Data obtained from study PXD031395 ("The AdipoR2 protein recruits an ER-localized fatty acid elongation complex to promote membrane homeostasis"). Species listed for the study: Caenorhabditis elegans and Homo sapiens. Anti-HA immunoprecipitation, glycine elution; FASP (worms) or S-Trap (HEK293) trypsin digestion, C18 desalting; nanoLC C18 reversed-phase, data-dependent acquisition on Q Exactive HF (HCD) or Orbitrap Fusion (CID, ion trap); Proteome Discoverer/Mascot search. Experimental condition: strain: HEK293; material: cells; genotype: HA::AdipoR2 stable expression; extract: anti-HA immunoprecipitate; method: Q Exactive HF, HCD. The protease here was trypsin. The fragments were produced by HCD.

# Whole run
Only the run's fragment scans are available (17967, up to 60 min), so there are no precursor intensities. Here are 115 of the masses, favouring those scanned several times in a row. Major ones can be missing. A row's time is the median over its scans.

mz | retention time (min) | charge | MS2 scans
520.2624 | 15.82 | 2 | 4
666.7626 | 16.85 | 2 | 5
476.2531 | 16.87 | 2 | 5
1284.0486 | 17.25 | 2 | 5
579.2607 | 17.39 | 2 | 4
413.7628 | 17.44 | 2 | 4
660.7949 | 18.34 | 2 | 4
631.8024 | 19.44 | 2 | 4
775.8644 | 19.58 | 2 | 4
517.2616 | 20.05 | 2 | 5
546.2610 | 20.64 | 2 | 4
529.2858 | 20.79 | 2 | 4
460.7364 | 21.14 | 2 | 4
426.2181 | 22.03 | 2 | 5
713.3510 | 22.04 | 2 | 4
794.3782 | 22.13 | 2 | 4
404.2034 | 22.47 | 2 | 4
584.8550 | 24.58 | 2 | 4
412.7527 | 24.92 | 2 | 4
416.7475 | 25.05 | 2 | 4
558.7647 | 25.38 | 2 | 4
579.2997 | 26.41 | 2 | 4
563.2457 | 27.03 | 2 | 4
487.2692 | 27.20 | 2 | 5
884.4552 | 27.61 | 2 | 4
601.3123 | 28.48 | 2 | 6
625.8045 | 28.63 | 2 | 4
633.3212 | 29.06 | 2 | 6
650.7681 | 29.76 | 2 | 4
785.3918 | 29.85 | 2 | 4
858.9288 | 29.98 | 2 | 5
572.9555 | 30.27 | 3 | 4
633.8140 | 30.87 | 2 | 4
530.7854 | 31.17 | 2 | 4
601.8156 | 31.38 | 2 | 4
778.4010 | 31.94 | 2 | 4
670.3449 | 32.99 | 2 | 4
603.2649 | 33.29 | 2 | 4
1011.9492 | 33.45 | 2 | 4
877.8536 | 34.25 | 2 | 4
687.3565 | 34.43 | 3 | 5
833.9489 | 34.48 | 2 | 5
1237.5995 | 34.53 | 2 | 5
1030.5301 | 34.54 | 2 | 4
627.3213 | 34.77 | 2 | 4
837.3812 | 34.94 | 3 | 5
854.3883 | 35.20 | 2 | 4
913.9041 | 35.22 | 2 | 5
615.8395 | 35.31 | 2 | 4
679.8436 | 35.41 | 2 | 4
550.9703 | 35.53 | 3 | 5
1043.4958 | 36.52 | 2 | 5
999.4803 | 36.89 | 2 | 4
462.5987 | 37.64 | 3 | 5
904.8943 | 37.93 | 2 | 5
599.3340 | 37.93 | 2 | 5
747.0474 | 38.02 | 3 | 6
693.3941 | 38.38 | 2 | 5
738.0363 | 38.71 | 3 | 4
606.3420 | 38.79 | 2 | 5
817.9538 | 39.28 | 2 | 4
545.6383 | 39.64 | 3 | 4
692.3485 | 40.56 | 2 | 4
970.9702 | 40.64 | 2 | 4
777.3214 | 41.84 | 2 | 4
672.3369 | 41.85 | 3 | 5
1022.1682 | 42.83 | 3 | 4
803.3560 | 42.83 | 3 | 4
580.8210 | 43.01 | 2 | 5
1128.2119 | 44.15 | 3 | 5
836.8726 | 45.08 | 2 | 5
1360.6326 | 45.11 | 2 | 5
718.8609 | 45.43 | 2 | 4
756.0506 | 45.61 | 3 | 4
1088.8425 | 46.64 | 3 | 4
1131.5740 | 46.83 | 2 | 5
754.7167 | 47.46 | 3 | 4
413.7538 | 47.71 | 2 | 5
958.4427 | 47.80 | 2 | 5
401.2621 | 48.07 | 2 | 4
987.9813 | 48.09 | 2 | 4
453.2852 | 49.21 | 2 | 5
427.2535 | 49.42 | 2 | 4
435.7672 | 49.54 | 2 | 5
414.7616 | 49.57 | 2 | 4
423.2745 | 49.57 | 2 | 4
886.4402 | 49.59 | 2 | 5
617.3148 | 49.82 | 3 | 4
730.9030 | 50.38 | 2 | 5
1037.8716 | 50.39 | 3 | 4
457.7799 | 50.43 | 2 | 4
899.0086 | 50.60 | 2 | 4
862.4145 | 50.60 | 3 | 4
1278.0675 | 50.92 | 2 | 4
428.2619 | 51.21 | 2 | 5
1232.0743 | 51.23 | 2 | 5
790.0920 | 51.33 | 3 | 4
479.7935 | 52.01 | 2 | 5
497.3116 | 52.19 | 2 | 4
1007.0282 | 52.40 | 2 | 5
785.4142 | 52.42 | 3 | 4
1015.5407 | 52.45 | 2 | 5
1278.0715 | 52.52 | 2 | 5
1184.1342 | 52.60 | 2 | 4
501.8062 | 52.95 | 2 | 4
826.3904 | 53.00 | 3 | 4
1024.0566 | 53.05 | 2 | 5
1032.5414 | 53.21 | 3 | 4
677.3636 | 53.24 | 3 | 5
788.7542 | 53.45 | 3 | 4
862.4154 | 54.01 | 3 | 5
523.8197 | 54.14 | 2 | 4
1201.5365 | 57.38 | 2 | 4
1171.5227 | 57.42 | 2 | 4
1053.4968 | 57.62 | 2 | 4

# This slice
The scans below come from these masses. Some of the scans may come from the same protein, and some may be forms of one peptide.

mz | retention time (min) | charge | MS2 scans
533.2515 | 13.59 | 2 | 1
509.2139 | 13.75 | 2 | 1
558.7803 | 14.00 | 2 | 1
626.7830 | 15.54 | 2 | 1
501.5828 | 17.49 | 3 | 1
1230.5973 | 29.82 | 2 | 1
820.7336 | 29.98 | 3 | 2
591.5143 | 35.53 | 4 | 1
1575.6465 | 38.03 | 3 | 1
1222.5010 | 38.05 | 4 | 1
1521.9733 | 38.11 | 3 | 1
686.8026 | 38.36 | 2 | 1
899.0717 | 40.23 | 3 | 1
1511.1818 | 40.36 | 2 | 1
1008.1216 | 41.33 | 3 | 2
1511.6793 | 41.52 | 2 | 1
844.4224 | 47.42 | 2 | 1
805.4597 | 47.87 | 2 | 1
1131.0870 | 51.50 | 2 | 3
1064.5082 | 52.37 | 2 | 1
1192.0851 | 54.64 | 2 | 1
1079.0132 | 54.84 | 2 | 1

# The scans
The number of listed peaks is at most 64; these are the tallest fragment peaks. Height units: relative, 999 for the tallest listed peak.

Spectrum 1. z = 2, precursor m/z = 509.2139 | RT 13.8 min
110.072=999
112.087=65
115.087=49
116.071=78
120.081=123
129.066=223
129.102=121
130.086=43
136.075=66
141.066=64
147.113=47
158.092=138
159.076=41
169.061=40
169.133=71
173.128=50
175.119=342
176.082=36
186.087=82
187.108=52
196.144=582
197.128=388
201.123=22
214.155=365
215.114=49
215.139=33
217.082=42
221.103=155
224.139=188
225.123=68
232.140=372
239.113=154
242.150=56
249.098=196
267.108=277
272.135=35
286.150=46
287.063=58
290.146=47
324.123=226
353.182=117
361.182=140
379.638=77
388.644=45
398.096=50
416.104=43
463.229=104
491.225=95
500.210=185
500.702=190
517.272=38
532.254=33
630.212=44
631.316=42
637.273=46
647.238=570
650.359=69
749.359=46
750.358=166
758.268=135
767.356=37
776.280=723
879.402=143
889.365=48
Ions assigned:
175.12  y1
232.14  y2
361.18  y3
647.24  y5
324.12  y5^2
776.28  y6
388.64  y6^2
889.37  y7
242.15  b2
158.09  y1-17
215.11  y2-17
630.21  y5-17
758.27  y6-18
379.64  y6-18^2
224.14  b2-18
225.12  b2-17
353.18  b3-18
491.23  b4-17
214.16  a2
500.21  parent-18^2
500.70  parent-17^2
239.11  EH-28 internal
249.10  EH-18 internal
267.11  EH internal
287.06  HC[Methylthio] internal
398.10  EHC[Methylthio]-18 internal
416.10  EHC[Methylthio] internal
110.07  Imm-H
112.09  Imm-R-17
Leading candidate: QIEHC[Methylthio]EGR
How sure: confident

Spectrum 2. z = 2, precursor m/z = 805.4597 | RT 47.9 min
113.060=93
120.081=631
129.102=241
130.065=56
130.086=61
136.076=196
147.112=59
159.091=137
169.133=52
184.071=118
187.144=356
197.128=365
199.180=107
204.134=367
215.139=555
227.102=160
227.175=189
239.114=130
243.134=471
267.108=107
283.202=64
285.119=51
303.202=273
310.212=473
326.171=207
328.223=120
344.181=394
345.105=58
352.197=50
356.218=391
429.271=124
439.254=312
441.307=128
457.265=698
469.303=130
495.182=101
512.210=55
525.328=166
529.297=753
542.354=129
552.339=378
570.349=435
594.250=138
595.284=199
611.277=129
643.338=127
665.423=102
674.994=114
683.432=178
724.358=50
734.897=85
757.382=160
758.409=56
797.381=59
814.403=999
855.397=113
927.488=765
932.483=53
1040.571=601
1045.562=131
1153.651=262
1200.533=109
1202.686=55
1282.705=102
Ions assigned:
147.11  y1
204.13  y2
303.20  y3
529.30  y5
643.34  y6
757.38  y7
814.40  y8
927.49  y9
1040.57  y10
1153.65  y11
1282.71  y12
215.14  b2
328.22  b3
457.27  b4
570.35  b5
683.43  b6
129.10  y1-18
130.09  y1-17
797.38  y8-17
197.13  b2-18
310.21  b3-18
439.25  b4-18
552.34  b5-18
665.42  b6-18
187.14  a2
429.27  a4
542.35  a5
199.18  LL-28 internal
227.10  PE internal
227.18  LL internal
243.13  LE internal
326.17  PEV internal
344.18  TLE internal
356.22  LEL internal
469.30  LELL internal
Leading candidate: ITLELLIGNNPEVGK
How sure: confident

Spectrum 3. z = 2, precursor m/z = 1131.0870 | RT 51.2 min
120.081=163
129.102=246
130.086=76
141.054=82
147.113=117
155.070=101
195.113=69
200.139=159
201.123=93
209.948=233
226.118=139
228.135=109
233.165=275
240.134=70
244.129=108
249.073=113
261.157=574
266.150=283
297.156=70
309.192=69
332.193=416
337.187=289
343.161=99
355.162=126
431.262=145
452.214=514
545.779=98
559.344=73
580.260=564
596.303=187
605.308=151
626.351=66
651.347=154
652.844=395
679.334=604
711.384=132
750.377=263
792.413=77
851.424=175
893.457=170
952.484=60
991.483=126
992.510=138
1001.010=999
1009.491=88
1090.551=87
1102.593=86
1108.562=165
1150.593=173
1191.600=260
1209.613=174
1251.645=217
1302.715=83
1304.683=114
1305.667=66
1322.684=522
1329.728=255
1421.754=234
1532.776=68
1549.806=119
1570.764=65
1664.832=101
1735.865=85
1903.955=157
Ions assigned:
147.11  y1
332.19  y3
431.26  y4
580.26  y5
679.33  y6
792.41  y7
893.46  y8
992.51  y9
1150.59  y11
1251.65  y12
1322.68  y13
1421.75  y14
711.38  y14^2
1549.81  y15
1664.83  y16
1735.87  y17
1903.96  y19
952.48  y19^2
1001.01  y20^2
261.16  b2
129.10  y1-18
130.09  y1-17
244.13  y2-17
1304.68  y13-18
1305.67  y13-17
652.84  y13-18^2
1532.78  y15-17
233.17  a2
195.11  PP internal
200.14  QV-28 internal
201.12  TV internal
228.14  QV internal
240.13  PAA internal
249.07  VC[Methylthio] internal
266.15  PPA internal
337.19  PPAA internal
343.16  DQV internal
355.16  PAAD internal
452.21  PPAAD internal
120.08  Imm-F
Leading candidate: IFPPAADQVATGTVTIVC[Methylthio]VANK
How sure: confident

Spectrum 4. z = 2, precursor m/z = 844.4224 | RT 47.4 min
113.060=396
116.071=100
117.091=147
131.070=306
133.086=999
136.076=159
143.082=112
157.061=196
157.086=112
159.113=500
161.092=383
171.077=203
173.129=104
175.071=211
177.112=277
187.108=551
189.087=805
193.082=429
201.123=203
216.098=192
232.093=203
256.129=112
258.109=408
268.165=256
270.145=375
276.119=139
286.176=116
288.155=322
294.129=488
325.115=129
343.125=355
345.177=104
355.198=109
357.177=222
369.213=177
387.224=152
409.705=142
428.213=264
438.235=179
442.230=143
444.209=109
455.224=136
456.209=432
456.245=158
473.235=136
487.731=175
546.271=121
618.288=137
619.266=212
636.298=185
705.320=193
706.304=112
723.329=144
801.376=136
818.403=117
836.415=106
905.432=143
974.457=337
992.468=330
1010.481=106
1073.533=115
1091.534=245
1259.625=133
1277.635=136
Ions assigned:
193.08  y2
294.13  y3
216.10  b2
473.24  b5
636.30  b6
723.33  b7
836.42  b8
1010.48  b10
175.07  y2-18
276.12  y3-18
343.13  b4-17
455.22  b5-18
456.21  b5-17
618.29  b6-18
619.27  b6-17
705.32  b7-18
706.30  b7-17
818.40  b8-18
905.43  b9-18
992.47  b10-18
1091.53  b11-18
1277.64  b13-18
232.09  SSG internal
268.17  SVV-18 internal
270.15  SLS-18 internal
286.18  SVV internal
288.16  SLS internal
345.18  SSGL internal
387.22  LSSV internal
136.08  Imm-Y
Leading candidate: QSSGLYSLSSVVSVTSS
How sure: confident

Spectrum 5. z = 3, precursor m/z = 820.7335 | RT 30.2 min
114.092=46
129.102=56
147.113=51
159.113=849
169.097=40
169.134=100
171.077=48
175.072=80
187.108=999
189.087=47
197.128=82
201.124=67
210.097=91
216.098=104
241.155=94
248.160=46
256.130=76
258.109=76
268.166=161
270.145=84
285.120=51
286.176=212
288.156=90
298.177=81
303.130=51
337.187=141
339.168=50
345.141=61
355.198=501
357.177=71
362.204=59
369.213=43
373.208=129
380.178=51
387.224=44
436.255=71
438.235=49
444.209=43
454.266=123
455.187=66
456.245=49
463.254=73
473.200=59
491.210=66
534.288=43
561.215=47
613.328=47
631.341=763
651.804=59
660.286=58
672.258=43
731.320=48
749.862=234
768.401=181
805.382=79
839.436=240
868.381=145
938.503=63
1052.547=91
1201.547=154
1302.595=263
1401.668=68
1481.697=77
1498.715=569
Ions assigned:
147.11  y1
248.16  y2
362.20  y3
463.25  y4
534.29  y5
631.34  y6
768.40  y7
839.44  y8
938.50  y9
1052.55  y10
1201.55  y11
1302.60  y12
651.80  y12^2
1401.67  y13
1498.72  y14
749.86  y14^2
187.11  b2
286.18  b3
373.21  b4
129.10  y1-18
613.33  y6-18
1481.70  y14-17
805.38  y15-17^2
169.10  b2-18
268.17  b3-18
355.20  b4-18
454.27  b5-18
159.11  a2
169.13  PV-28 internal
171.08  TS-18 internal
175.07  SS internal
189.09  TS internal
197.13  PV internal
201.12  VT internal
216.10  SQ internal
270.15  PAT internal
285.12  SSQ-18 internal
288.16  SVT internal
298.18  PVT internal
303.13  SSQ internal
387.22  VSVT internal
561.22  PVTC[Methylthio]N internal
660.29  PVTC[Methylthio]NV internal
Leading candidate: SVVSVTSSSQPVTC[Methylthio]NVAHPATNTK
How sure: confident

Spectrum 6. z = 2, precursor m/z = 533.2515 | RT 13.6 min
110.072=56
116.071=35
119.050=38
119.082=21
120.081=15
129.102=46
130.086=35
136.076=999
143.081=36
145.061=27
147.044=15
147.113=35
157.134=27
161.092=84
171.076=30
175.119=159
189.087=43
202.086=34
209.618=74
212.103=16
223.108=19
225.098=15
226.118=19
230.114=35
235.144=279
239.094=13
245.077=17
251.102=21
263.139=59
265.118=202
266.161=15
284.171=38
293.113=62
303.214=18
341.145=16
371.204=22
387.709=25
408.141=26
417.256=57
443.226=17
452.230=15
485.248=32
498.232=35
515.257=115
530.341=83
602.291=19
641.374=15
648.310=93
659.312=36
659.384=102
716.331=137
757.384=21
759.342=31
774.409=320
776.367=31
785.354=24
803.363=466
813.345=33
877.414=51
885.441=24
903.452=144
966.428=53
Ions assigned:
147.11  y1
284.17  y2
371.20  y3
485.25  y4
648.31  y5
776.37  y6
877.41  y7
189.09  b2
129.10  y1-18
130.09  y1-17
266.16  y2-18
759.34  y6-17
171.08  b2-18
161.09  a2
110.07  Imm-H
136.08  Imm-Y
Leading candidate: TSTQYNSHK
How sure: confident

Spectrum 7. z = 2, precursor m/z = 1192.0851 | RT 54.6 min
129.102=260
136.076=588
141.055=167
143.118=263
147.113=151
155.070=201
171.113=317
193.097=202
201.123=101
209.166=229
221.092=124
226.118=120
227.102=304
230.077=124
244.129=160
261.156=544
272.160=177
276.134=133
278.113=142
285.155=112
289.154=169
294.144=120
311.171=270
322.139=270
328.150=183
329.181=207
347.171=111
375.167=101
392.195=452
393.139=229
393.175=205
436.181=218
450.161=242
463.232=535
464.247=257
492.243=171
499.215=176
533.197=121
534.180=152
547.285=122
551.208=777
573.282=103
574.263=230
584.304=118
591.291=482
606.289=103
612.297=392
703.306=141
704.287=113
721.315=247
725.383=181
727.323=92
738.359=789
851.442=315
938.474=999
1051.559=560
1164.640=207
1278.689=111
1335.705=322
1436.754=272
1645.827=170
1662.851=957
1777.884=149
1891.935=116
Ions assigned:
147.11  y1
261.16  y2
392.20  y3
463.23  y4
591.29  y5
738.36  y6
851.44  y7
938.47  y8
1051.56  y9
1164.64  y10
1278.69  y11
1335.71  y12
1436.75  y13
1662.85  y15
1777.88  y16
1891.94  y17
171.11  b2
272.16  b3
329.18  b4
492.24  b5
606.29  b6
721.32  b7
129.10  y1-18
244.13  y2-17
375.17  y3-17
574.26  y5-17
311.17  b4-18
703.31  b7-18
704.29  b7-17
143.12  a2
464.25  a5
193.10  GY-28 internal
201.12  VT internal
221.09  GY internal
227.10  PE internal
230.08  ND internal
276.13  FQ internal
278.11  YN internal
285.16  GNI internal
322.14  TGY internal
328.15  PET internal
347.17  FQA internal
393.14  YND internal
436.18  TGYN internal
450.16  GYND internal
499.22  PETGN internal
612.30  PETGNI internal
136.08  Imm-Y
Leading candidate: AVTGYNDPETGNIISLFQAMNK
How sure: confident

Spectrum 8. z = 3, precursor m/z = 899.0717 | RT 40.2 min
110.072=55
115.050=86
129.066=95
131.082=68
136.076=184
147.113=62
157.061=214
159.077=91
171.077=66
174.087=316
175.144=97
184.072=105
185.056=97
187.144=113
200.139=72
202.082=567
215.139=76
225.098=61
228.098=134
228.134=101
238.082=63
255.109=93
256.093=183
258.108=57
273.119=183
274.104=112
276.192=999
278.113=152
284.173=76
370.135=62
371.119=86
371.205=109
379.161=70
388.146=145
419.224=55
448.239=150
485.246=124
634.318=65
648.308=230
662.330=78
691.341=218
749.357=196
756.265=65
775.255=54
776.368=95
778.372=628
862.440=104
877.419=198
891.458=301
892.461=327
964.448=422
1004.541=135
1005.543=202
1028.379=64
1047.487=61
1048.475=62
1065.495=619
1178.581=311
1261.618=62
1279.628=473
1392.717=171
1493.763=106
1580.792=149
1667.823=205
Compared with scan 6, this peptide measures about 1629.70 Da heavier. Recurring here: that scan's y1, y2, y3, y4, y5, y6 and y7.
Ions assigned:
147.11  y1
284.17  y2
371.21  y3
485.25  y4
648.31  y5
776.37  y6
877.42  y7
964.45  y8
1065.50  y9
1178.58  y10
1279.63  y11
1392.72  y12
1493.76  y13
1580.79  y14
1667.82  y15
202.08  b2
273.12  b3
388.15  b4
1028.38  b9
1047.49  y9-18
1048.48  y9-17
1261.62  y11-18
184.07  b2-18
185.06  b2-17
255.11  b3-18
256.09  b3-17
370.14  b4-18
371.12  b4-17
174.09  a2
131.08  SA-28 internal
159.08  SA internal
187.14  TL-28 internal
200.14  NL-28 internal
215.14  TL internal
225.10  SH internal
228.13  NL internal
274.10  SAD internal
278.11  YN internal
379.16  TYN internal
110.07  Imm-H
136.08  Imm-Y
Leading candidate: NSADC[Methylthio]TYNLSSTLTLTSTQYNSHK
How sure: confident

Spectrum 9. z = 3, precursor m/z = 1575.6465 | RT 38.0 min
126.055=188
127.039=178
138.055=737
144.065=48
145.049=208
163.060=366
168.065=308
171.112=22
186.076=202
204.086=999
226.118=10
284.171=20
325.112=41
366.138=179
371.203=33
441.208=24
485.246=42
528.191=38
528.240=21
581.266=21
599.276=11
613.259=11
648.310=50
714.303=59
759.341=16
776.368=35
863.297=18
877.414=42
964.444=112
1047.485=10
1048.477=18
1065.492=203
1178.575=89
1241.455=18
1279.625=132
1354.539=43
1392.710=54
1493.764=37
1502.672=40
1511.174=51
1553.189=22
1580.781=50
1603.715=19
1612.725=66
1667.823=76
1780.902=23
Ions assigned:
284.17  y2
371.20  y3
485.25  y4
648.31  y5
776.37  y6
877.41  y7
964.44  y8
1065.49  y9
1178.58  y10
1279.63  y11
1392.71  y12
1493.76  y13
1580.78  y14
1667.82  y15
1780.90  y16
441.21  b4
528.24  b5
599.28  b6
714.30  b7
863.30  b8
1241.46  b11
1354.54  b12
759.34  y6-17
1047.49  y9-18
1048.48  y9-17
581.27  b6-18
171.11  a2
138.06  ox HexNAc fragment
144.07  ox HexNAc fragment
168.07  ox HexNAc-2H2O
186.08  ox HexNAc-H2O
204.09  ox HexNAc
366.14  ox HexHexNAc
528.19  ox Hex2HexNAc
1511.17  Y0^2
1612.73  Y1^2
226.12  PQ internal
613.26  PQNSAD internal
Leading candidate: TPQNSADC[Methylthio]TYN[Glycan:HexNAc2Hex8]LSSTLTLTSTQYNSHK picked at isotope +1
How sure: probable

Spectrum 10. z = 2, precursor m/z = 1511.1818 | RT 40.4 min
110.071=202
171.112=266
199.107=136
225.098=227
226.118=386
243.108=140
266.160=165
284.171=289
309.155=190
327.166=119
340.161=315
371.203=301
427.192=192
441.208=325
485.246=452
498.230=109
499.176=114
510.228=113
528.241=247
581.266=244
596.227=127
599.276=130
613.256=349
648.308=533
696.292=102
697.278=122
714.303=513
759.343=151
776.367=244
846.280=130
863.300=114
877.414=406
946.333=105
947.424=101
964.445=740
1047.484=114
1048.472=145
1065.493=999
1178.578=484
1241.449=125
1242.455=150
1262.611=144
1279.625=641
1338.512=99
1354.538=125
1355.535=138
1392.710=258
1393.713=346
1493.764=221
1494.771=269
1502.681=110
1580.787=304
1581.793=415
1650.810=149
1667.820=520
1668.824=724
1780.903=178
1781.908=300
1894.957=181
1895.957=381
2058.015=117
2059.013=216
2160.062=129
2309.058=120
Relative to scan 8, the neutral mass is about 326.16 Da heavier. Shared peaks include scan 8's y8, y9, y10, y11, y12, y13, y14 and y15. Shifted by that mass: that scan's b2 to 528.24 (b5 here), b3 to 599.28 (b6 here), b4 to 714.30 (b7 here), b9 to 1354.54 (b12 here).
Ions assigned:
284.17  y2
371.20  y3
485.25  y4
648.31  y5
776.37  y6
877.41  y7
964.45  y8
1065.49  y9
1178.58  y10
1279.63  y11
1392.71  y12
1493.76  y13
1580.79  y14
1667.82  y15
1780.90  y16
1894.96  y17
2058.02  y18
199.11  b2
327.17  b3
441.21  b4
528.24  b5
599.28  b6
714.30  b7
863.30  b8
1241.45  b11
1354.54  b12
266.16  y2-18
759.34  y6-17
947.42  y8-17
1047.48  y9-18
1048.47  y9-17
309.16  b3-18
510.23  b5-18
581.27  b6-18
696.29  b7-18
697.28  b7-17
846.28  b8-17
946.33  b9-18
171.11  a2
225.10  SH internal
226.12  PQ internal
243.11  QN internal
340.16  PQN internal
427.19  PQNS internal
498.23  PQNSA internal
613.26  PQNSAD internal
110.07  Imm-H
1242.46  b11+i
1355.54  b12+i
1393.71  y12+i
1494.77  y13+i
1581.79  y14+i
1668.82  y15+i
1781.91  y16+i
1895.96  y17+i
2059.01  y18+i
Leading candidate: TPQNSADC[Methylthio]TYNLSSTLTLTSTQYNSHK
How sure: confident

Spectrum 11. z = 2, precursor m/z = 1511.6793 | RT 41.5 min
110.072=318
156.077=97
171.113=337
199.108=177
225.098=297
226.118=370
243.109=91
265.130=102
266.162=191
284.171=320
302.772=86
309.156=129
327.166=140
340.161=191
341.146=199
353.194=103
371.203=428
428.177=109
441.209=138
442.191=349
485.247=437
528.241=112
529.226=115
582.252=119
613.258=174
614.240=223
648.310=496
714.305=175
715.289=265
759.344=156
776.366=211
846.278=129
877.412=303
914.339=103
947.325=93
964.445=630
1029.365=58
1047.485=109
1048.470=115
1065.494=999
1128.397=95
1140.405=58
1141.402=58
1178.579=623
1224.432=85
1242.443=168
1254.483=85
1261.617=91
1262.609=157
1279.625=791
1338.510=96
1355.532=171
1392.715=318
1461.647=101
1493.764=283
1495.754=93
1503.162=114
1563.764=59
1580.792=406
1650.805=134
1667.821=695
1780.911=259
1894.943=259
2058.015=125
Against scan 10, this peptide measures about 0.99 Da heavier. Shared peaks include scan 10's y11, y12, y13, y14, y15, y16, y17 and y18. Moved by the same mass: scan 10's b5 to 529.23, b7 to 715.29, b11 to 1242.44, b12 to 1355.53.
Ions assigned:
284.17  y2
371.20  y3
485.25  y4
648.31  y5
776.37  y6
877.41  y7
964.45  y8
1065.49  y9
1178.58  y10
1279.63  y11
1392.72  y12
1493.76  y13
1580.79  y14
1667.82  y15
1780.91  y16
1894.94  y17
2058.02  y18
199.11  b2
327.17  b3
442.19  b4
529.23  b5
715.29  b7
1128.40  b10
1242.44  b11
1355.53  b12
266.16  y2-18
353.19  y3-18
759.34  y6-17
1047.49  y9-18
1048.47  y9-17
1261.62  y11-18
1262.61  y11-17
1563.76  y14-17
1650.81  y15-17
309.16  b3-18
582.25  b6-18
846.28  b8-18
947.33  b9-18
1224.43  b11-18
171.11  a2
1503.16  parent-17^2
225.10  SH internal
226.12  PQ internal
341.15  PQN[Deamidated] internal
428.18  PQN[Deamidated]S internal
614.24  PQN[Deamidated]SAD internal
110.07  Imm-H
Leading candidate: TPQN[Deamidated]SADC[Methylthio]TYNLSSTLTLTSTQYNSHK
How sure: probable

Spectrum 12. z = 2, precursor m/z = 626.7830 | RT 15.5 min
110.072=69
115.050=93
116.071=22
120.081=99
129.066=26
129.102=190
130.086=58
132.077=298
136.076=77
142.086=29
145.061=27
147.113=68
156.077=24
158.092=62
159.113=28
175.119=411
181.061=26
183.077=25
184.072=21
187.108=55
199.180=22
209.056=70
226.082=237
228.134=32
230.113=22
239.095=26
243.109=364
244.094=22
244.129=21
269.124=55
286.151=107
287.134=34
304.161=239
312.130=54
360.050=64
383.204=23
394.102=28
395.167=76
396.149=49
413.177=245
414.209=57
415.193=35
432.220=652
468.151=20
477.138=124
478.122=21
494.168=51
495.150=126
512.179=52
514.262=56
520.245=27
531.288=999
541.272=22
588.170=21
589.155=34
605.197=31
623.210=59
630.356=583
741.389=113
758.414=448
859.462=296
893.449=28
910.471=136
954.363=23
Ions assigned:
175.12  y1
304.16  y2
432.22  y3
531.29  y4
630.36  y5
758.41  y6
859.46  y7
243.11  b2
394.10  b3
495.15  b4
623.21  b5
158.09  y1-17
286.15  y2-18
287.13  y2-17
414.21  y3-18
415.19  y3-17
514.26  y4-17
741.39  y6-17
226.08  b2-17
477.14  b4-18
478.12  b4-17
605.20  b5-18
228.13  QV internal
230.11  TQ internal
Leading candidate: NQC[Trioxidation]TQVVQER
How sure: probable

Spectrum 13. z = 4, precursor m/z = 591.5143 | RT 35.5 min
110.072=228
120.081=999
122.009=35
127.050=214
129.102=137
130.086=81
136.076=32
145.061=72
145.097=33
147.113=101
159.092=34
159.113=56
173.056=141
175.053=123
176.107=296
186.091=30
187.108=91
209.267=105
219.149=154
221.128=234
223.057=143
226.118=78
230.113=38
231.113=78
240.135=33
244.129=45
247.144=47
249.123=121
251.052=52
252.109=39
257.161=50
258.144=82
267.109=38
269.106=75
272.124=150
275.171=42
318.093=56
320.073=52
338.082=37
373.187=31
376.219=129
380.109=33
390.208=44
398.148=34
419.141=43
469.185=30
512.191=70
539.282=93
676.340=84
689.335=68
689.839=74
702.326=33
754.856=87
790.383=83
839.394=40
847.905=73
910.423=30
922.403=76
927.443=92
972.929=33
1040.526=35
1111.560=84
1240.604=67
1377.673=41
Ions assigned:
147.11  y1
275.17  y2
376.22  y3
539.28  y4
676.34  y5
226.12  y5^3
790.38  y6
927.44  y7
1040.53  y8
1111.56  y9
1240.60  y10
1377.67  y11
689.34  y11^2
754.86  y12^2
847.91  y14^2
922.40  y15^2
972.93  y16^2
173.06  b2
272.12  b3
129.10  y1-18
130.09  y1-17
257.16  y2-18
258.14  y2-17
910.42  y7-17
839.39  y14-17^2
145.06  a2
244.13  a3
159.11  SV-28 internal
187.11  SV internal
219.15  VF-28 internal
221.13  FT-28 internal
223.06  TC[Methylthio]-28 internal
230.11  TQ internal
231.11  FT-18 internal
247.14  VF internal
249.12  FT internal
251.05  TC[Methylthio] internal
252.11  HN internal
267.11  HE internal
269.11  MH internal
320.07  TC[Methylthio]S-18 internal
338.08  TC[Methylthio]S internal
398.15  MHE internal
469.19  MHEA internal
110.07  Imm-H
120.08  Imm-F
136.08  Imm-Y
689.84  y11^2+i
Leading candidate: GDVFTC[Methylthio]SVMHEALHNHYTQK
How sure: confident

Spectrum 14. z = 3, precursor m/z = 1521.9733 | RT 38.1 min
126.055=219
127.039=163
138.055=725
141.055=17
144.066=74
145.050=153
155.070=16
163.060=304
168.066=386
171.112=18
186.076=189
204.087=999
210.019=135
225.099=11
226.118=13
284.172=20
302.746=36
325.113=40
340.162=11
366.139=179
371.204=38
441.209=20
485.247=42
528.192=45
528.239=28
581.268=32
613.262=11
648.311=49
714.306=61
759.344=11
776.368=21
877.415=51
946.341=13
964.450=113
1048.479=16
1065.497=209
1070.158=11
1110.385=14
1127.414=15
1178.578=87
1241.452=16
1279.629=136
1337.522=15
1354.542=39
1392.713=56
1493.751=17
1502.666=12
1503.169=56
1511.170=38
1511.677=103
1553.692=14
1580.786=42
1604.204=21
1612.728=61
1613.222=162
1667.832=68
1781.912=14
Ions assigned:
284.17  y2
371.20  y3
485.25  y4
648.31  y5
776.37  y6
877.42  y7
964.45  y8
1065.50  y9
1178.58  y10
1279.63  y11
1392.71  y12
1493.75  y13
1580.79  y14
1667.83  y15
441.21  b4
528.24  b5
714.31  b7
1127.41  b10
1241.45  b11
1354.54  b12
759.34  y6-17
1048.48  y9-17
581.27  b6-18
946.34  b9-18
1110.39  b10-17
1337.52  b12-17
171.11  a2
138.06  ox HexNAc fragment
144.07  ox HexNAc fragment
168.07  ox HexNAc-2H2O
186.08  ox HexNAc-H2O
204.09  ox HexNAc
366.14  ox HexHexNAc
528.19  ox Hex2HexNAc
1511.17  Y0^2
1612.73  Y1^2
225.10  SH internal
226.12  PQ internal
340.16  PQN internal
613.26  PQNSAD internal
1511.68  Y0^2+i
1613.22  Y1^2+i
Leading candidate: TPQNSADC[Methylthio]TYN[Glycan:HexNAc2Hex7]LSSTLTLTSTQYNSHK picked at isotope +2
How sure: probable

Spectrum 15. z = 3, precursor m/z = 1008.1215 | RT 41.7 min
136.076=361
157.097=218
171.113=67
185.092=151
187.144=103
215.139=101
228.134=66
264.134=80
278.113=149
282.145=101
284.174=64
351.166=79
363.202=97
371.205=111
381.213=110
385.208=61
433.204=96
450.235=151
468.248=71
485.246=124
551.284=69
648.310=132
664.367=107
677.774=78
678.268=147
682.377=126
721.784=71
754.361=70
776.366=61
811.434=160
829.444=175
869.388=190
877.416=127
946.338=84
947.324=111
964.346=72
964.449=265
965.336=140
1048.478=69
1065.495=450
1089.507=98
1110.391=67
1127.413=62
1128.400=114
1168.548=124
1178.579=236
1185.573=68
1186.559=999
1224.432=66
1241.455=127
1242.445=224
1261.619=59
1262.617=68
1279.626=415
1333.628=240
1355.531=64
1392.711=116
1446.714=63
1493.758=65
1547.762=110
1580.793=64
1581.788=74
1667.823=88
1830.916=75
Ions assigned:
284.17  y2
371.21  y3
485.25  y4
648.31  y5
776.37  y6
877.42  y7
964.45  y8
1065.50  y9
1178.58  y10
1279.63  y11
1392.71  y12
1493.76  y13
1580.79  y14
1667.82  y15
964.35  b9
1127.41  b10
1241.46  b11
1048.48  y9-17
1261.62  y11-18
946.34  b9-18
947.32  b9-17
1110.39  b10-17
1224.43  b11-17
171.11  a2
187.14  TL-28 internal
215.14  TL internal
228.13  NL internal
278.11  YN internal
136.08  Imm-Y
1262.62  y11-18+i
1581.79  y14+i
Leading candidate: TPQNSADC[Methylthio]TYNLSSTLTLTSTQYNSHK picked at isotope +1
How sure: likely
Runners-up: TPQN[Deamidated]SADC[Methylthio]TYNLSSTLTLTSTQYNSHK - unlikely; TPQNSADC[Methylthio]TYN[Deamidated]LSSTLTLTSTQYNSHK - unlikely

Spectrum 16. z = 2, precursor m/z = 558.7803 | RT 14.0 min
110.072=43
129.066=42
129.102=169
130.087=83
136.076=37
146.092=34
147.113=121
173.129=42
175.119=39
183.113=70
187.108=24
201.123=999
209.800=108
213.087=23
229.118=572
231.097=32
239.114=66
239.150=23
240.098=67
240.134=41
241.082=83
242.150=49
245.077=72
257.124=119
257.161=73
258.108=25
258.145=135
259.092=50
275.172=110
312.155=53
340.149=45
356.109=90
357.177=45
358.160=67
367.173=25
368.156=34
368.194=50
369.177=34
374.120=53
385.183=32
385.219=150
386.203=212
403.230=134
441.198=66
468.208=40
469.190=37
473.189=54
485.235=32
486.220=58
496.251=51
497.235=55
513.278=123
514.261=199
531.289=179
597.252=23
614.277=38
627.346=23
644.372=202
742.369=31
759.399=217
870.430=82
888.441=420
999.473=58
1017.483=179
Ions assigned:
147.11  y1
275.17  y2
403.23  y3
531.29  y4
644.37  y5
759.40  y6
888.44  y7
1017.48  y8
229.12  b2
358.16  b3
473.19  b4
129.10  y1-18
130.09  y1-17
257.16  y2-18
258.15  y2-17
385.22  y3-18
386.20  y3-17
513.28  y4-18
514.26  y4-17
627.35  y5-17
742.37  y6-17
870.43  y7-18
999.47  y8-18
340.15  b3-18
201.12  a2
231.10  EE-28 internal
241.08  EE-18 internal
242.15  IQ internal
245.08  ED internal
257.12  QQ internal
259.09  EE internal
356.11  EED-18 internal
357.18  DIQ internal
374.12  EED internal
385.18  QQQ internal
485.24  DIQQ internal
486.22  EDIQ internal
Leading candidate: VEEDIQQQK
How sure: confident

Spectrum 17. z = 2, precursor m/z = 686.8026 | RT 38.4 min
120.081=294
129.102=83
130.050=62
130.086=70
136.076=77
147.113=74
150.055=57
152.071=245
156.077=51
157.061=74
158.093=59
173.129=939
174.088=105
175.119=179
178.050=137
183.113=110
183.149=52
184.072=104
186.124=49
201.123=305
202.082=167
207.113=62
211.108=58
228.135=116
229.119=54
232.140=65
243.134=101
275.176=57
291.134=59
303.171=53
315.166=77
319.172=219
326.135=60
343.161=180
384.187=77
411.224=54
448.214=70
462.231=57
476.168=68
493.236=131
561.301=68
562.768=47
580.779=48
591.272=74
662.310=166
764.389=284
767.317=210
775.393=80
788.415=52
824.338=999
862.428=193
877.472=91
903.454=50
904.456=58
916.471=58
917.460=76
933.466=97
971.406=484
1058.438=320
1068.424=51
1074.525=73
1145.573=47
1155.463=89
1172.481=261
Ions assigned:
175.12  y1
319.17  y3
448.21  y4
561.30  y5
767.32  y7
824.34  y8
971.41  y9
1058.44  y10
1172.48  y11
201.12  b2
315.17  b3
158.09  y1-17
1155.46  y11-17
183.11  b2-18
384.19  b4-18
173.13  a2
174.09  NS-28 internal
184.07  NS-18 internal
202.08  NS internal
228.14  LN internal
243.13  LE internal
462.23  LNSF internal
120.08  Imm-F
Leading candidate: SLNSFGGC[Methylthio]LEGSR
How sure: confident

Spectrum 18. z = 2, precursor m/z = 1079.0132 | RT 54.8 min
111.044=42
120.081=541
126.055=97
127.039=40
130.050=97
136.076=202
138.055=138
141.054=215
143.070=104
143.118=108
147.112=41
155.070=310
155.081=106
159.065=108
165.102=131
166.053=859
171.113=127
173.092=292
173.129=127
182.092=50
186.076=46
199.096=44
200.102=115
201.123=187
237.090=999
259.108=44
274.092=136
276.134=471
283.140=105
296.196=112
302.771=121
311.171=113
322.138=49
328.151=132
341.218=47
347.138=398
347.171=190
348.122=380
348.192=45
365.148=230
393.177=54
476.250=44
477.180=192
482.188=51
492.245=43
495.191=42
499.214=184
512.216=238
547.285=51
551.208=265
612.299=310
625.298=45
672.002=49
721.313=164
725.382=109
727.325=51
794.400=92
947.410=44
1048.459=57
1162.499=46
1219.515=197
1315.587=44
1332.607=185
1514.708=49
Relative to scan 7, the neutral mass is about 226.14 Da lighter. Shared peaks include that scan's b2, b5 and b7. Shifted by that mass: that scan's y3 to 166.05 (y1 here), y4 to 237.09 (y2 here), y5 to 365.15 (y3 here), y6 to 512.22 (y4 here), y7 to 625.30 (y5 here).
Ions assigned:
166.05  y1
237.09  y2
365.15  y3
512.22  y4
625.30  y5
171.11  b2
492.25  b5
721.31  b7
947.41  b9
1048.46  b10
1219.52  b12
1332.61  b13
173.09  y2-64
347.14  y3-18
348.12  y3-17
495.19  y4-17
311.17  b4-18
1315.59  b13-17
1514.71  b15-18
143.12  a2
173.13  VT-28 internal
200.10  QA internal
201.12  VT internal
276.13  FQ internal
322.14  TGY internal
328.15  PET internal
341.22  NII internal
347.17  FQA internal
348.19  SLF internal
476.25  SLFQ internal
499.21  PETGN internal
612.30  PETGNI internal
120.08  Imm-F
136.08  Imm-Y
Leading candidate: AVTGYNDPETGNIISLFQAM[Oxidation]
How sure: confident

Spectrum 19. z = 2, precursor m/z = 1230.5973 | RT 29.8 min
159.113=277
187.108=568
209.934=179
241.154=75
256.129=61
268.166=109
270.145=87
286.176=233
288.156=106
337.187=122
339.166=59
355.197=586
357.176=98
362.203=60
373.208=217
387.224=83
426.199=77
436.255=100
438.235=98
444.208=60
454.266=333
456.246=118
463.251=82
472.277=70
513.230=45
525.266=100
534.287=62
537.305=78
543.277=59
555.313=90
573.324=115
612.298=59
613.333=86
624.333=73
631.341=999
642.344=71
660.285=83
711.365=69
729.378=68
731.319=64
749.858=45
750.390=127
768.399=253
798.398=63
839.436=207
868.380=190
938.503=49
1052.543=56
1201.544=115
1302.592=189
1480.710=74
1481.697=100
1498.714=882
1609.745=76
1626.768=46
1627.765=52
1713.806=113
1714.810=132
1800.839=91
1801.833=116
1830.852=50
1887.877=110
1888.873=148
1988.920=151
Same neutral mass as scan 5, at another charge and at about the same time. The peaks in common include scan 5's y7, y8, y9, y10, y11, y12, y14 and y14^2.
Ions assigned:
362.20  y3
463.25  y4
534.29  y5
631.34  y6
768.40  y7
839.44  y8
938.50  y9
1052.54  y10
1201.54  y11
1302.59  y12
1498.71  y14
749.86  y14^2
1626.77  y15
1713.81  y16
1800.84  y17
1887.88  y18
1988.92  y19
187.11  b2
286.18  b3
373.21  b4
472.28  b5
573.32  b6
613.33  y6-18
750.39  y7-18
1480.71  y14-18
1481.70  y14-17
1609.75  y15-17
268.17  b3-18
355.20  b4-18
454.27  b5-18
555.31  b6-18
642.34  b7-18
729.38  b8-18
159.11  a2
270.15  PAT internal
288.16  SVT internal
387.22  VSVT internal
660.29  PVTC[Methylthio]NV internal
1627.77  y15+i
1714.81  y16+i
1801.83  y17+i
1888.87  y18+i
Leading candidate: SVVSVTSSSQPVTC[Methylthio]NVAHPATNTK
How sure: confident

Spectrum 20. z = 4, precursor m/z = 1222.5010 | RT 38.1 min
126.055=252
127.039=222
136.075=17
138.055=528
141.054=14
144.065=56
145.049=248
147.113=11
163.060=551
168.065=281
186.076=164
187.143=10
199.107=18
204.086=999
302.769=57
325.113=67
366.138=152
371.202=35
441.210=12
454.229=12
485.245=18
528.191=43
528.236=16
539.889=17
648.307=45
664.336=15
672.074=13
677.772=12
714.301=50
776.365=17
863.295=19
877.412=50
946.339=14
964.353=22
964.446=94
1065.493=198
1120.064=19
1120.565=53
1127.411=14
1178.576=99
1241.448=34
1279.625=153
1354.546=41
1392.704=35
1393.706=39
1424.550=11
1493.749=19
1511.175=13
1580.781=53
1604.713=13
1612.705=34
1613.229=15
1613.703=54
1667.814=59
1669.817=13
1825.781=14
Ions assigned:
147.11  y1
371.20  y3
485.25  y4
648.31  y5
776.37  y6
877.41  y7
964.45  y8
1065.49  y9
1178.58  y10
1279.63  y11
1392.70  y12
1493.75  y13
1580.78  y14
1667.81  y15
199.11  b2
441.21  b4
528.24  b5
714.30  b7
863.30  b8
964.35  b9
1127.41  b10
1241.45  b11
1354.55  b12
946.34  b9-18
1424.55  b13-17
1825.78  b17-18
138.06  ox HexNAc fragment
144.07  ox HexNAc fragment
168.07  ox HexNAc-2H2O
186.08  ox HexNAc-H2O
204.09  ox HexNAc
366.14  ox HexHexNAc
528.19  ox Hex2HexNAc
1511.18  Y0^2
1612.71  Y1^2
136.08  Imm-Y
1393.71  y12+i
Leading candidate: TPQNSADC[Methylthio]TYN[Glycan:HexNAc2Hex9]LSSTLTLTSTQYNSHK picked at isotope +1
How sure: probable

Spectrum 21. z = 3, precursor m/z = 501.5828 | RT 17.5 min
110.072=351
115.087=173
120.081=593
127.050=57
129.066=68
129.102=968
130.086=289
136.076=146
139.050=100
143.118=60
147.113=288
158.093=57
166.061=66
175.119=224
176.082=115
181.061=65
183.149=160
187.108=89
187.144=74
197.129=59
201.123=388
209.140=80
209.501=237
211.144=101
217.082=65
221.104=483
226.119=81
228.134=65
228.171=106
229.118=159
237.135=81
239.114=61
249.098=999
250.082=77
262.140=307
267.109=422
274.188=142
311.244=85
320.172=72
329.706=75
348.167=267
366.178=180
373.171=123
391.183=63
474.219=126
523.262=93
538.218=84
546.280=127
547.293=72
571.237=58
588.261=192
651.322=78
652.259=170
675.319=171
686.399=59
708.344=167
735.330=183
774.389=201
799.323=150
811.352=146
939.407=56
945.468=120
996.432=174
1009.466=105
Ions assigned:
147.11  y1
262.14  y2
391.18  y3
538.22  y4
652.26  y5
799.32  y6
1009.47  y8
267.11  b2
366.18  b3
129.10  y1-18
130.09  y1-17
373.17  y3-18
474.22  y4-64
588.26  y5-64
735.33  y6-64
945.47  y8-64
249.10  b2-18
348.17  b3-18
686.40  b6-18
239.11  a2
183.15  PL-28 internal
209.14  HV-28 internal
211.14  PL internal
228.17  VK internal
237.14  HV internal
110.07  Imm-H
120.08  Imm-F
Leading candidate: EHVKPLFNM[Oxidation]EDK
How sure: confident

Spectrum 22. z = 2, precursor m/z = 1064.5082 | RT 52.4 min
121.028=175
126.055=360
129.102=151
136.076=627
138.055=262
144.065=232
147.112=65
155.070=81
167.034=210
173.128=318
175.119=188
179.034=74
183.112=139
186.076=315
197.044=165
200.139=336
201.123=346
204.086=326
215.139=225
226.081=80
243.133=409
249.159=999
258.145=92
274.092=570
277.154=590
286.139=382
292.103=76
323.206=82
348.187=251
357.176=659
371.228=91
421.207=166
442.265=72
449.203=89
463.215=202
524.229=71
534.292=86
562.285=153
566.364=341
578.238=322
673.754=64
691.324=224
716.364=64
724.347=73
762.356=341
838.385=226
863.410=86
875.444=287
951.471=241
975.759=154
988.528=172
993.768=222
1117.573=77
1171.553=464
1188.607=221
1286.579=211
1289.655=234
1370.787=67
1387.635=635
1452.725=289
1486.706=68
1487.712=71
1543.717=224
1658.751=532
Ions assigned:
175.12  y1
524.23  y4
724.35  y6
838.39  y7
951.47  y8
1171.55  y10
1286.58  y11
1387.64  y12
1486.71  y13
1543.72  y14
1658.75  y15
243.13  b2
357.18  b3
215.14  a2
258.15  GVT internal
286.14  IN[Deamidated]G internal
449.20  DGYL internal
136.08  Imm-Y
1487.71  y13+i
Leading candidate: LENIN[Deamidated]GVTDGYLNSLC[Methylthio]TVR
How sure: probable

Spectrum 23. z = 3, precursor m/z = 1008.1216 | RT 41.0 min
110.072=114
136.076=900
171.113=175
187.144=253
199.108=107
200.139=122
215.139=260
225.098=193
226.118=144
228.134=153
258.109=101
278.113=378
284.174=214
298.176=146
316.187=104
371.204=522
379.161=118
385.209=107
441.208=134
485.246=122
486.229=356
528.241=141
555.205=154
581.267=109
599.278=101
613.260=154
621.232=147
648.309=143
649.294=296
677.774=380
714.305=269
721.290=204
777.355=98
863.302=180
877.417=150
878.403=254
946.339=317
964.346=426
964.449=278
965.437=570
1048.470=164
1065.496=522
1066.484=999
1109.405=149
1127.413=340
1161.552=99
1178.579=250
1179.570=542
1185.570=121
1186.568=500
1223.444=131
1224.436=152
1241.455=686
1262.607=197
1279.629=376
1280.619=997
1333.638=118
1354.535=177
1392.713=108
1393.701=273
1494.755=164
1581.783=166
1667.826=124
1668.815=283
Ions assigned:
284.17  y2
371.20  y3
486.23  y4
649.29  y5
777.36  y6
878.40  y7
965.44  y8
1066.48  y9
1179.57  y10
1280.62  y11
1393.70  y12
1494.76  y13
1581.78  y14
1668.82  y15
199.11  b2
441.21  b4
528.24  b5
599.28  b6
714.31  b7
863.30  b8
964.35  b9
1127.41  b10
1241.46  b11
1354.54  b12
1048.47  y9-18
1161.55  y10-18
1262.61  y11-18
581.27  b6-18
946.34  b9-18
1109.41  b10-18
1223.44  b11-18
1224.44  b11-17
171.11  a2
187.14  TL-28 internal
200.14  NL-28 internal
215.14  TL internal
225.10  SH internal
228.13  NL internal
278.11  YN internal
298.18  TLT-18 internal
316.19  TLT internal
379.16  TYN internal
110.07  Imm-H
136.08  Imm-Y
Leading candidate: PTQNSADC[Methylthio]TYNLSSTLTLTSTQYN[Deamidated]SHK
How sure: possible
Runners-up: TPQNSADC[Methylthio]TYNLSSTLTLTSTQYN[Deamidated]SHK - unlikely; TPQNSADC[Methylthio]TYNLSSTLTLTSTQ[Deamidated]YNSHK - unlikely

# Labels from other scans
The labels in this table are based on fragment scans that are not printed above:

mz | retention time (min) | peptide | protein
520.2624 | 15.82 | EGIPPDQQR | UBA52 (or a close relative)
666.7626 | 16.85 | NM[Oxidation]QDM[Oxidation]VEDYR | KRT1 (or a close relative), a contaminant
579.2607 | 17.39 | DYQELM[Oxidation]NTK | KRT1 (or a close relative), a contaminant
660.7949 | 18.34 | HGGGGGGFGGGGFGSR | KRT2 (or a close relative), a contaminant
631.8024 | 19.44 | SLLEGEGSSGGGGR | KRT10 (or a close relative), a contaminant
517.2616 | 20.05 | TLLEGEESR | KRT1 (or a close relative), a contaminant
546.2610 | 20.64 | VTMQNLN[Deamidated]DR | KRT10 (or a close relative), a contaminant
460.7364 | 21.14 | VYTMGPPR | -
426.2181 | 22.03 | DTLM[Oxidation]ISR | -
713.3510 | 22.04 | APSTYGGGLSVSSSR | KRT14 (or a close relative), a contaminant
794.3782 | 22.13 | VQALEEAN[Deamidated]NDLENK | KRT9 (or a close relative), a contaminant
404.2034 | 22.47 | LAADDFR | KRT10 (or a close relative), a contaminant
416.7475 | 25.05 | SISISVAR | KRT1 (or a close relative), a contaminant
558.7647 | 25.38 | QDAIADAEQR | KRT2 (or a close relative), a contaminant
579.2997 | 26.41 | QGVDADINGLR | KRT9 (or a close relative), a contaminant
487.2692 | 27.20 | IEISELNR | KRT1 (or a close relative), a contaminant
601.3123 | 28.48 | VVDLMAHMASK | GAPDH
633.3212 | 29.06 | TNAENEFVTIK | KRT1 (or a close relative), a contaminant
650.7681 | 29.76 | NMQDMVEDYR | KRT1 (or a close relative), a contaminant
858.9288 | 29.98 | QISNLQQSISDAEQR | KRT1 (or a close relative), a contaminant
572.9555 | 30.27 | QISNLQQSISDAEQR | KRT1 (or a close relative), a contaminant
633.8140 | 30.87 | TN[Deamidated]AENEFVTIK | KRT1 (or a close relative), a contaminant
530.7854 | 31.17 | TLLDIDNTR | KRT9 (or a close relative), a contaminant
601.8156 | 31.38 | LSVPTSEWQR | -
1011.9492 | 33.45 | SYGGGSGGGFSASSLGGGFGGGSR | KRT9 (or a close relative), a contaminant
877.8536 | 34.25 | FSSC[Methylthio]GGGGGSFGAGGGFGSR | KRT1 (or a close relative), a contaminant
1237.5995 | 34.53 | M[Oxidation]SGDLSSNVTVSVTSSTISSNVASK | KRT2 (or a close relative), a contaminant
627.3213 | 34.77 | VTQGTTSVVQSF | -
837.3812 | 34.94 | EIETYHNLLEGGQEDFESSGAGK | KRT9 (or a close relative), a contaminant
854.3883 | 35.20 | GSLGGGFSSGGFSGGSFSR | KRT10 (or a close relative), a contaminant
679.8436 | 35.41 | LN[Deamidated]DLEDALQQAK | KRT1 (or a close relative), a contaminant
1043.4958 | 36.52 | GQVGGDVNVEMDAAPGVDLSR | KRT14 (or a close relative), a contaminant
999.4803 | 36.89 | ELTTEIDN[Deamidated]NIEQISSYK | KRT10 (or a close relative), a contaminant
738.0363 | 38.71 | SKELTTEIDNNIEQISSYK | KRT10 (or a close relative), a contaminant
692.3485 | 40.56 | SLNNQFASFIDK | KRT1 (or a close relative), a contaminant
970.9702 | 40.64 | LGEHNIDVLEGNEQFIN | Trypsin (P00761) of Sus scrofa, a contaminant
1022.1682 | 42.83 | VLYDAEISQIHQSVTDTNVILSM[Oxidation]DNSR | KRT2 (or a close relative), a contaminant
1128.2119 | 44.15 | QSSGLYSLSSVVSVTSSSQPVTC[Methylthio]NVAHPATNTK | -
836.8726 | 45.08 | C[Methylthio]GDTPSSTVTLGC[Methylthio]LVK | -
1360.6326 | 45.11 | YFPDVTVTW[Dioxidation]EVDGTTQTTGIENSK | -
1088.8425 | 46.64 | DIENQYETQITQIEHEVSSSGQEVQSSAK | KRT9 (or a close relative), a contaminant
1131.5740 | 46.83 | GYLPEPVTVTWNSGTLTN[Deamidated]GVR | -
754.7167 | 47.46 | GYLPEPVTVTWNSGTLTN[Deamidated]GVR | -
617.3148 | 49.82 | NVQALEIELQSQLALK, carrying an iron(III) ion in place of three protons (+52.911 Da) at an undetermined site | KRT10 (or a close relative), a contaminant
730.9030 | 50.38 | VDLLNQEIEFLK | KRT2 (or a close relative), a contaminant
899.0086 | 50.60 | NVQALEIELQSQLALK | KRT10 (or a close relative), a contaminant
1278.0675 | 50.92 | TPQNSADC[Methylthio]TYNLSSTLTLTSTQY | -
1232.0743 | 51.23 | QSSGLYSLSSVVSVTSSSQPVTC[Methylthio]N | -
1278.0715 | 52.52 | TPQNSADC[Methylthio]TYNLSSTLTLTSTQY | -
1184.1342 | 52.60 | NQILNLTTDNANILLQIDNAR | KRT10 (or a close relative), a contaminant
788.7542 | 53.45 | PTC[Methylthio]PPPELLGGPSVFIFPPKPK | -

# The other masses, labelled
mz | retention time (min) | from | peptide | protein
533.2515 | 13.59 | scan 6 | TSTQYNSHK | -
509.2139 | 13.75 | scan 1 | QIEHC[Methylthio]EGR | DSP
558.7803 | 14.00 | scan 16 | VEEDIQQQK | DSP
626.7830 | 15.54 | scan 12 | NQC[Trioxidation]TQVVQER | DSP
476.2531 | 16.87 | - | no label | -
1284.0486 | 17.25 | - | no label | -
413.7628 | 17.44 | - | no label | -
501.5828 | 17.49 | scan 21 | EHVKPLFNM[Oxidation]EDK | BLMH
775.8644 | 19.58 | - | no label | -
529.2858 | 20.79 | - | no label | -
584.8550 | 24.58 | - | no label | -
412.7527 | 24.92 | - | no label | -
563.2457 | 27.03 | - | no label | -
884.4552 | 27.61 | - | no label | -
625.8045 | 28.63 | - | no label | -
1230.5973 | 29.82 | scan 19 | SVVSVTSSSQPVTC[Methylthio]NVAHPATNTK | -
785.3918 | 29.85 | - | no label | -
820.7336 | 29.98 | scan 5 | SVVSVTSSSQPVTC[Methylthio]NVAHPATNTK | -
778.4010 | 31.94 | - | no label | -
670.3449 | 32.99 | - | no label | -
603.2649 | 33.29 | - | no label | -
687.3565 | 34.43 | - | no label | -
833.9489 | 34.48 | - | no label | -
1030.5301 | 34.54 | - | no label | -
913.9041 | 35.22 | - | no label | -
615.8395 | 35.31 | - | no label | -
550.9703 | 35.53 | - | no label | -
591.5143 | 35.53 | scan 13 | GDVFTC[Methylthio]SVMHEALHNHYTQK | -
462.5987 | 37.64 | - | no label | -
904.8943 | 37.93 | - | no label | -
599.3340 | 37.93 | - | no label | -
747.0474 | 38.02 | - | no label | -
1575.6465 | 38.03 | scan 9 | TPQNSADC[Methylthio]TYN[Glycan:HexNAc2Hex8]LSSTLTLTSTQYNSHK picked at isotope +1 | -
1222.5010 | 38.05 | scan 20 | TPQNSADC[Methylthio]TYN[Glycan:HexNAc2Hex9]LSSTLTLTSTQYNSHK picked at isotope +1 | -
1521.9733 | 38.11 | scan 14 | TPQNSADC[Methylthio]TYN[Glycan:HexNAc2Hex7]LSSTLTLTSTQYNSHK picked at isotope +2 | -
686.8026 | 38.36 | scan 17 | SLNSFGGC[Methylthio]LEGSR | KRT78 (or a close relative), a contaminant
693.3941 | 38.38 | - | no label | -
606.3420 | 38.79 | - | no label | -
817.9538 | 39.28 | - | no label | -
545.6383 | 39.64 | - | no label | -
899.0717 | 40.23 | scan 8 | NSADC[Methylthio]TYNLSSTLTLTSTQYNSHK | -
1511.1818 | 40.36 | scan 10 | TPQNSADC[Methylthio]TYNLSSTLTLTSTQYNSHK | -
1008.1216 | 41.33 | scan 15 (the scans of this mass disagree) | TPQNSADC[Methylthio]TYNLSSTLTLTSTQYNSHK picked at isotope +1 (modification uncertain) | -
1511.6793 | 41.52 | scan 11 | TPQN[Deamidated]SADC[Methylthio]TYNLSSTLTLTSTQYNSHK | -
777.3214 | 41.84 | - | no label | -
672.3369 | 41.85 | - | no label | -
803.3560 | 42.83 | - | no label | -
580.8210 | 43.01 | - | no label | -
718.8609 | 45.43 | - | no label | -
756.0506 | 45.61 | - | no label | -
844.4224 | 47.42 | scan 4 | QSSGLYSLSSVVSVTSS | -
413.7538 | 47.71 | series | likely an ethoxylated polymer, one of a series 44.026 Da apart in neutral mass | -
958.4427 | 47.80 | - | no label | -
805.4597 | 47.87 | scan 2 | ITLELLIGNNPEVGK | TGM1
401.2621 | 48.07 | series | likely an ethoxylated polymer, one of a series 44.026 Da apart in neutral mass | -
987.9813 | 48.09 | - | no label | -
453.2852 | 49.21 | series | likely an ethoxylated polymer, one of a series 44.026 Da apart in neutral mass | -
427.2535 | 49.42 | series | likely an ethoxylated polymer, one of a series 44.026 Da apart in neutral mass | -
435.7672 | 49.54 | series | likely an ethoxylated polymer, one of a series 44.026 Da apart in neutral mass | -
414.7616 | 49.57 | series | likely an ethoxylated polymer, one of a series 44.026 Da apart in neutral mass | -
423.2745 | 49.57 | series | likely an ethoxylated polymer, one of a series 44.026 Da apart in neutral mass | -
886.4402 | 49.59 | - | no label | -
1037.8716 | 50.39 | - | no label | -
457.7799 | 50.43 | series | likely an ethoxylated polymer, one of a series 44.026 Da apart in neutral mass | -
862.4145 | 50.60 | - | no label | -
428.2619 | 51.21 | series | likely an ethoxylated polymer, one of a series 44.026 Da apart in neutral mass | -
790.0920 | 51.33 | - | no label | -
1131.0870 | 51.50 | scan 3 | IFPPAADQVATGTVTIVC[Methylthio]VANK | -
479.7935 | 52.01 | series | likely an ethoxylated polymer, one of a series 44.026 Da apart in neutral mass | -
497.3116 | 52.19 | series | likely an ethoxylated polymer, one of a series 44.026 Da apart in neutral mass | -
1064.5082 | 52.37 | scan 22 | LENIN[Deamidated]GVTDGYLNSLC[Methylthio]TVR | DSP
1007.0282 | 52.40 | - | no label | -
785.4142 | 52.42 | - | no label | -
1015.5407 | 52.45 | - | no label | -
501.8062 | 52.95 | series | likely an ethoxylated polymer, one of a series 44.026 Da apart in neutral mass | -
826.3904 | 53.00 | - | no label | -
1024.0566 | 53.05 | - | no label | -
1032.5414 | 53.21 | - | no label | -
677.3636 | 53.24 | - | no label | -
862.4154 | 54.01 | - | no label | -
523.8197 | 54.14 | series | likely an ethoxylated polymer, one of a series 44.026 Da apart in neutral mass | -
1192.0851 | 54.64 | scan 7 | AVTGYNDPETGNIISLFQAMNK | DSP
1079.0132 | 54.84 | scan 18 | AVTGYNDPETGNIISLFQAM[Oxidation] | DSP
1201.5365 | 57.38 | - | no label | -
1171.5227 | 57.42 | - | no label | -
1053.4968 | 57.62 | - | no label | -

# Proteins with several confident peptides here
- Scans 1, 7, 12, 16, 18 and 22: 6 peptides of Desmoplakin (DSP, P15924). These scans cover residues 678-685, 753-771, 1426-1434, 1803-1812 and 2335-2356 of its 2871 residues.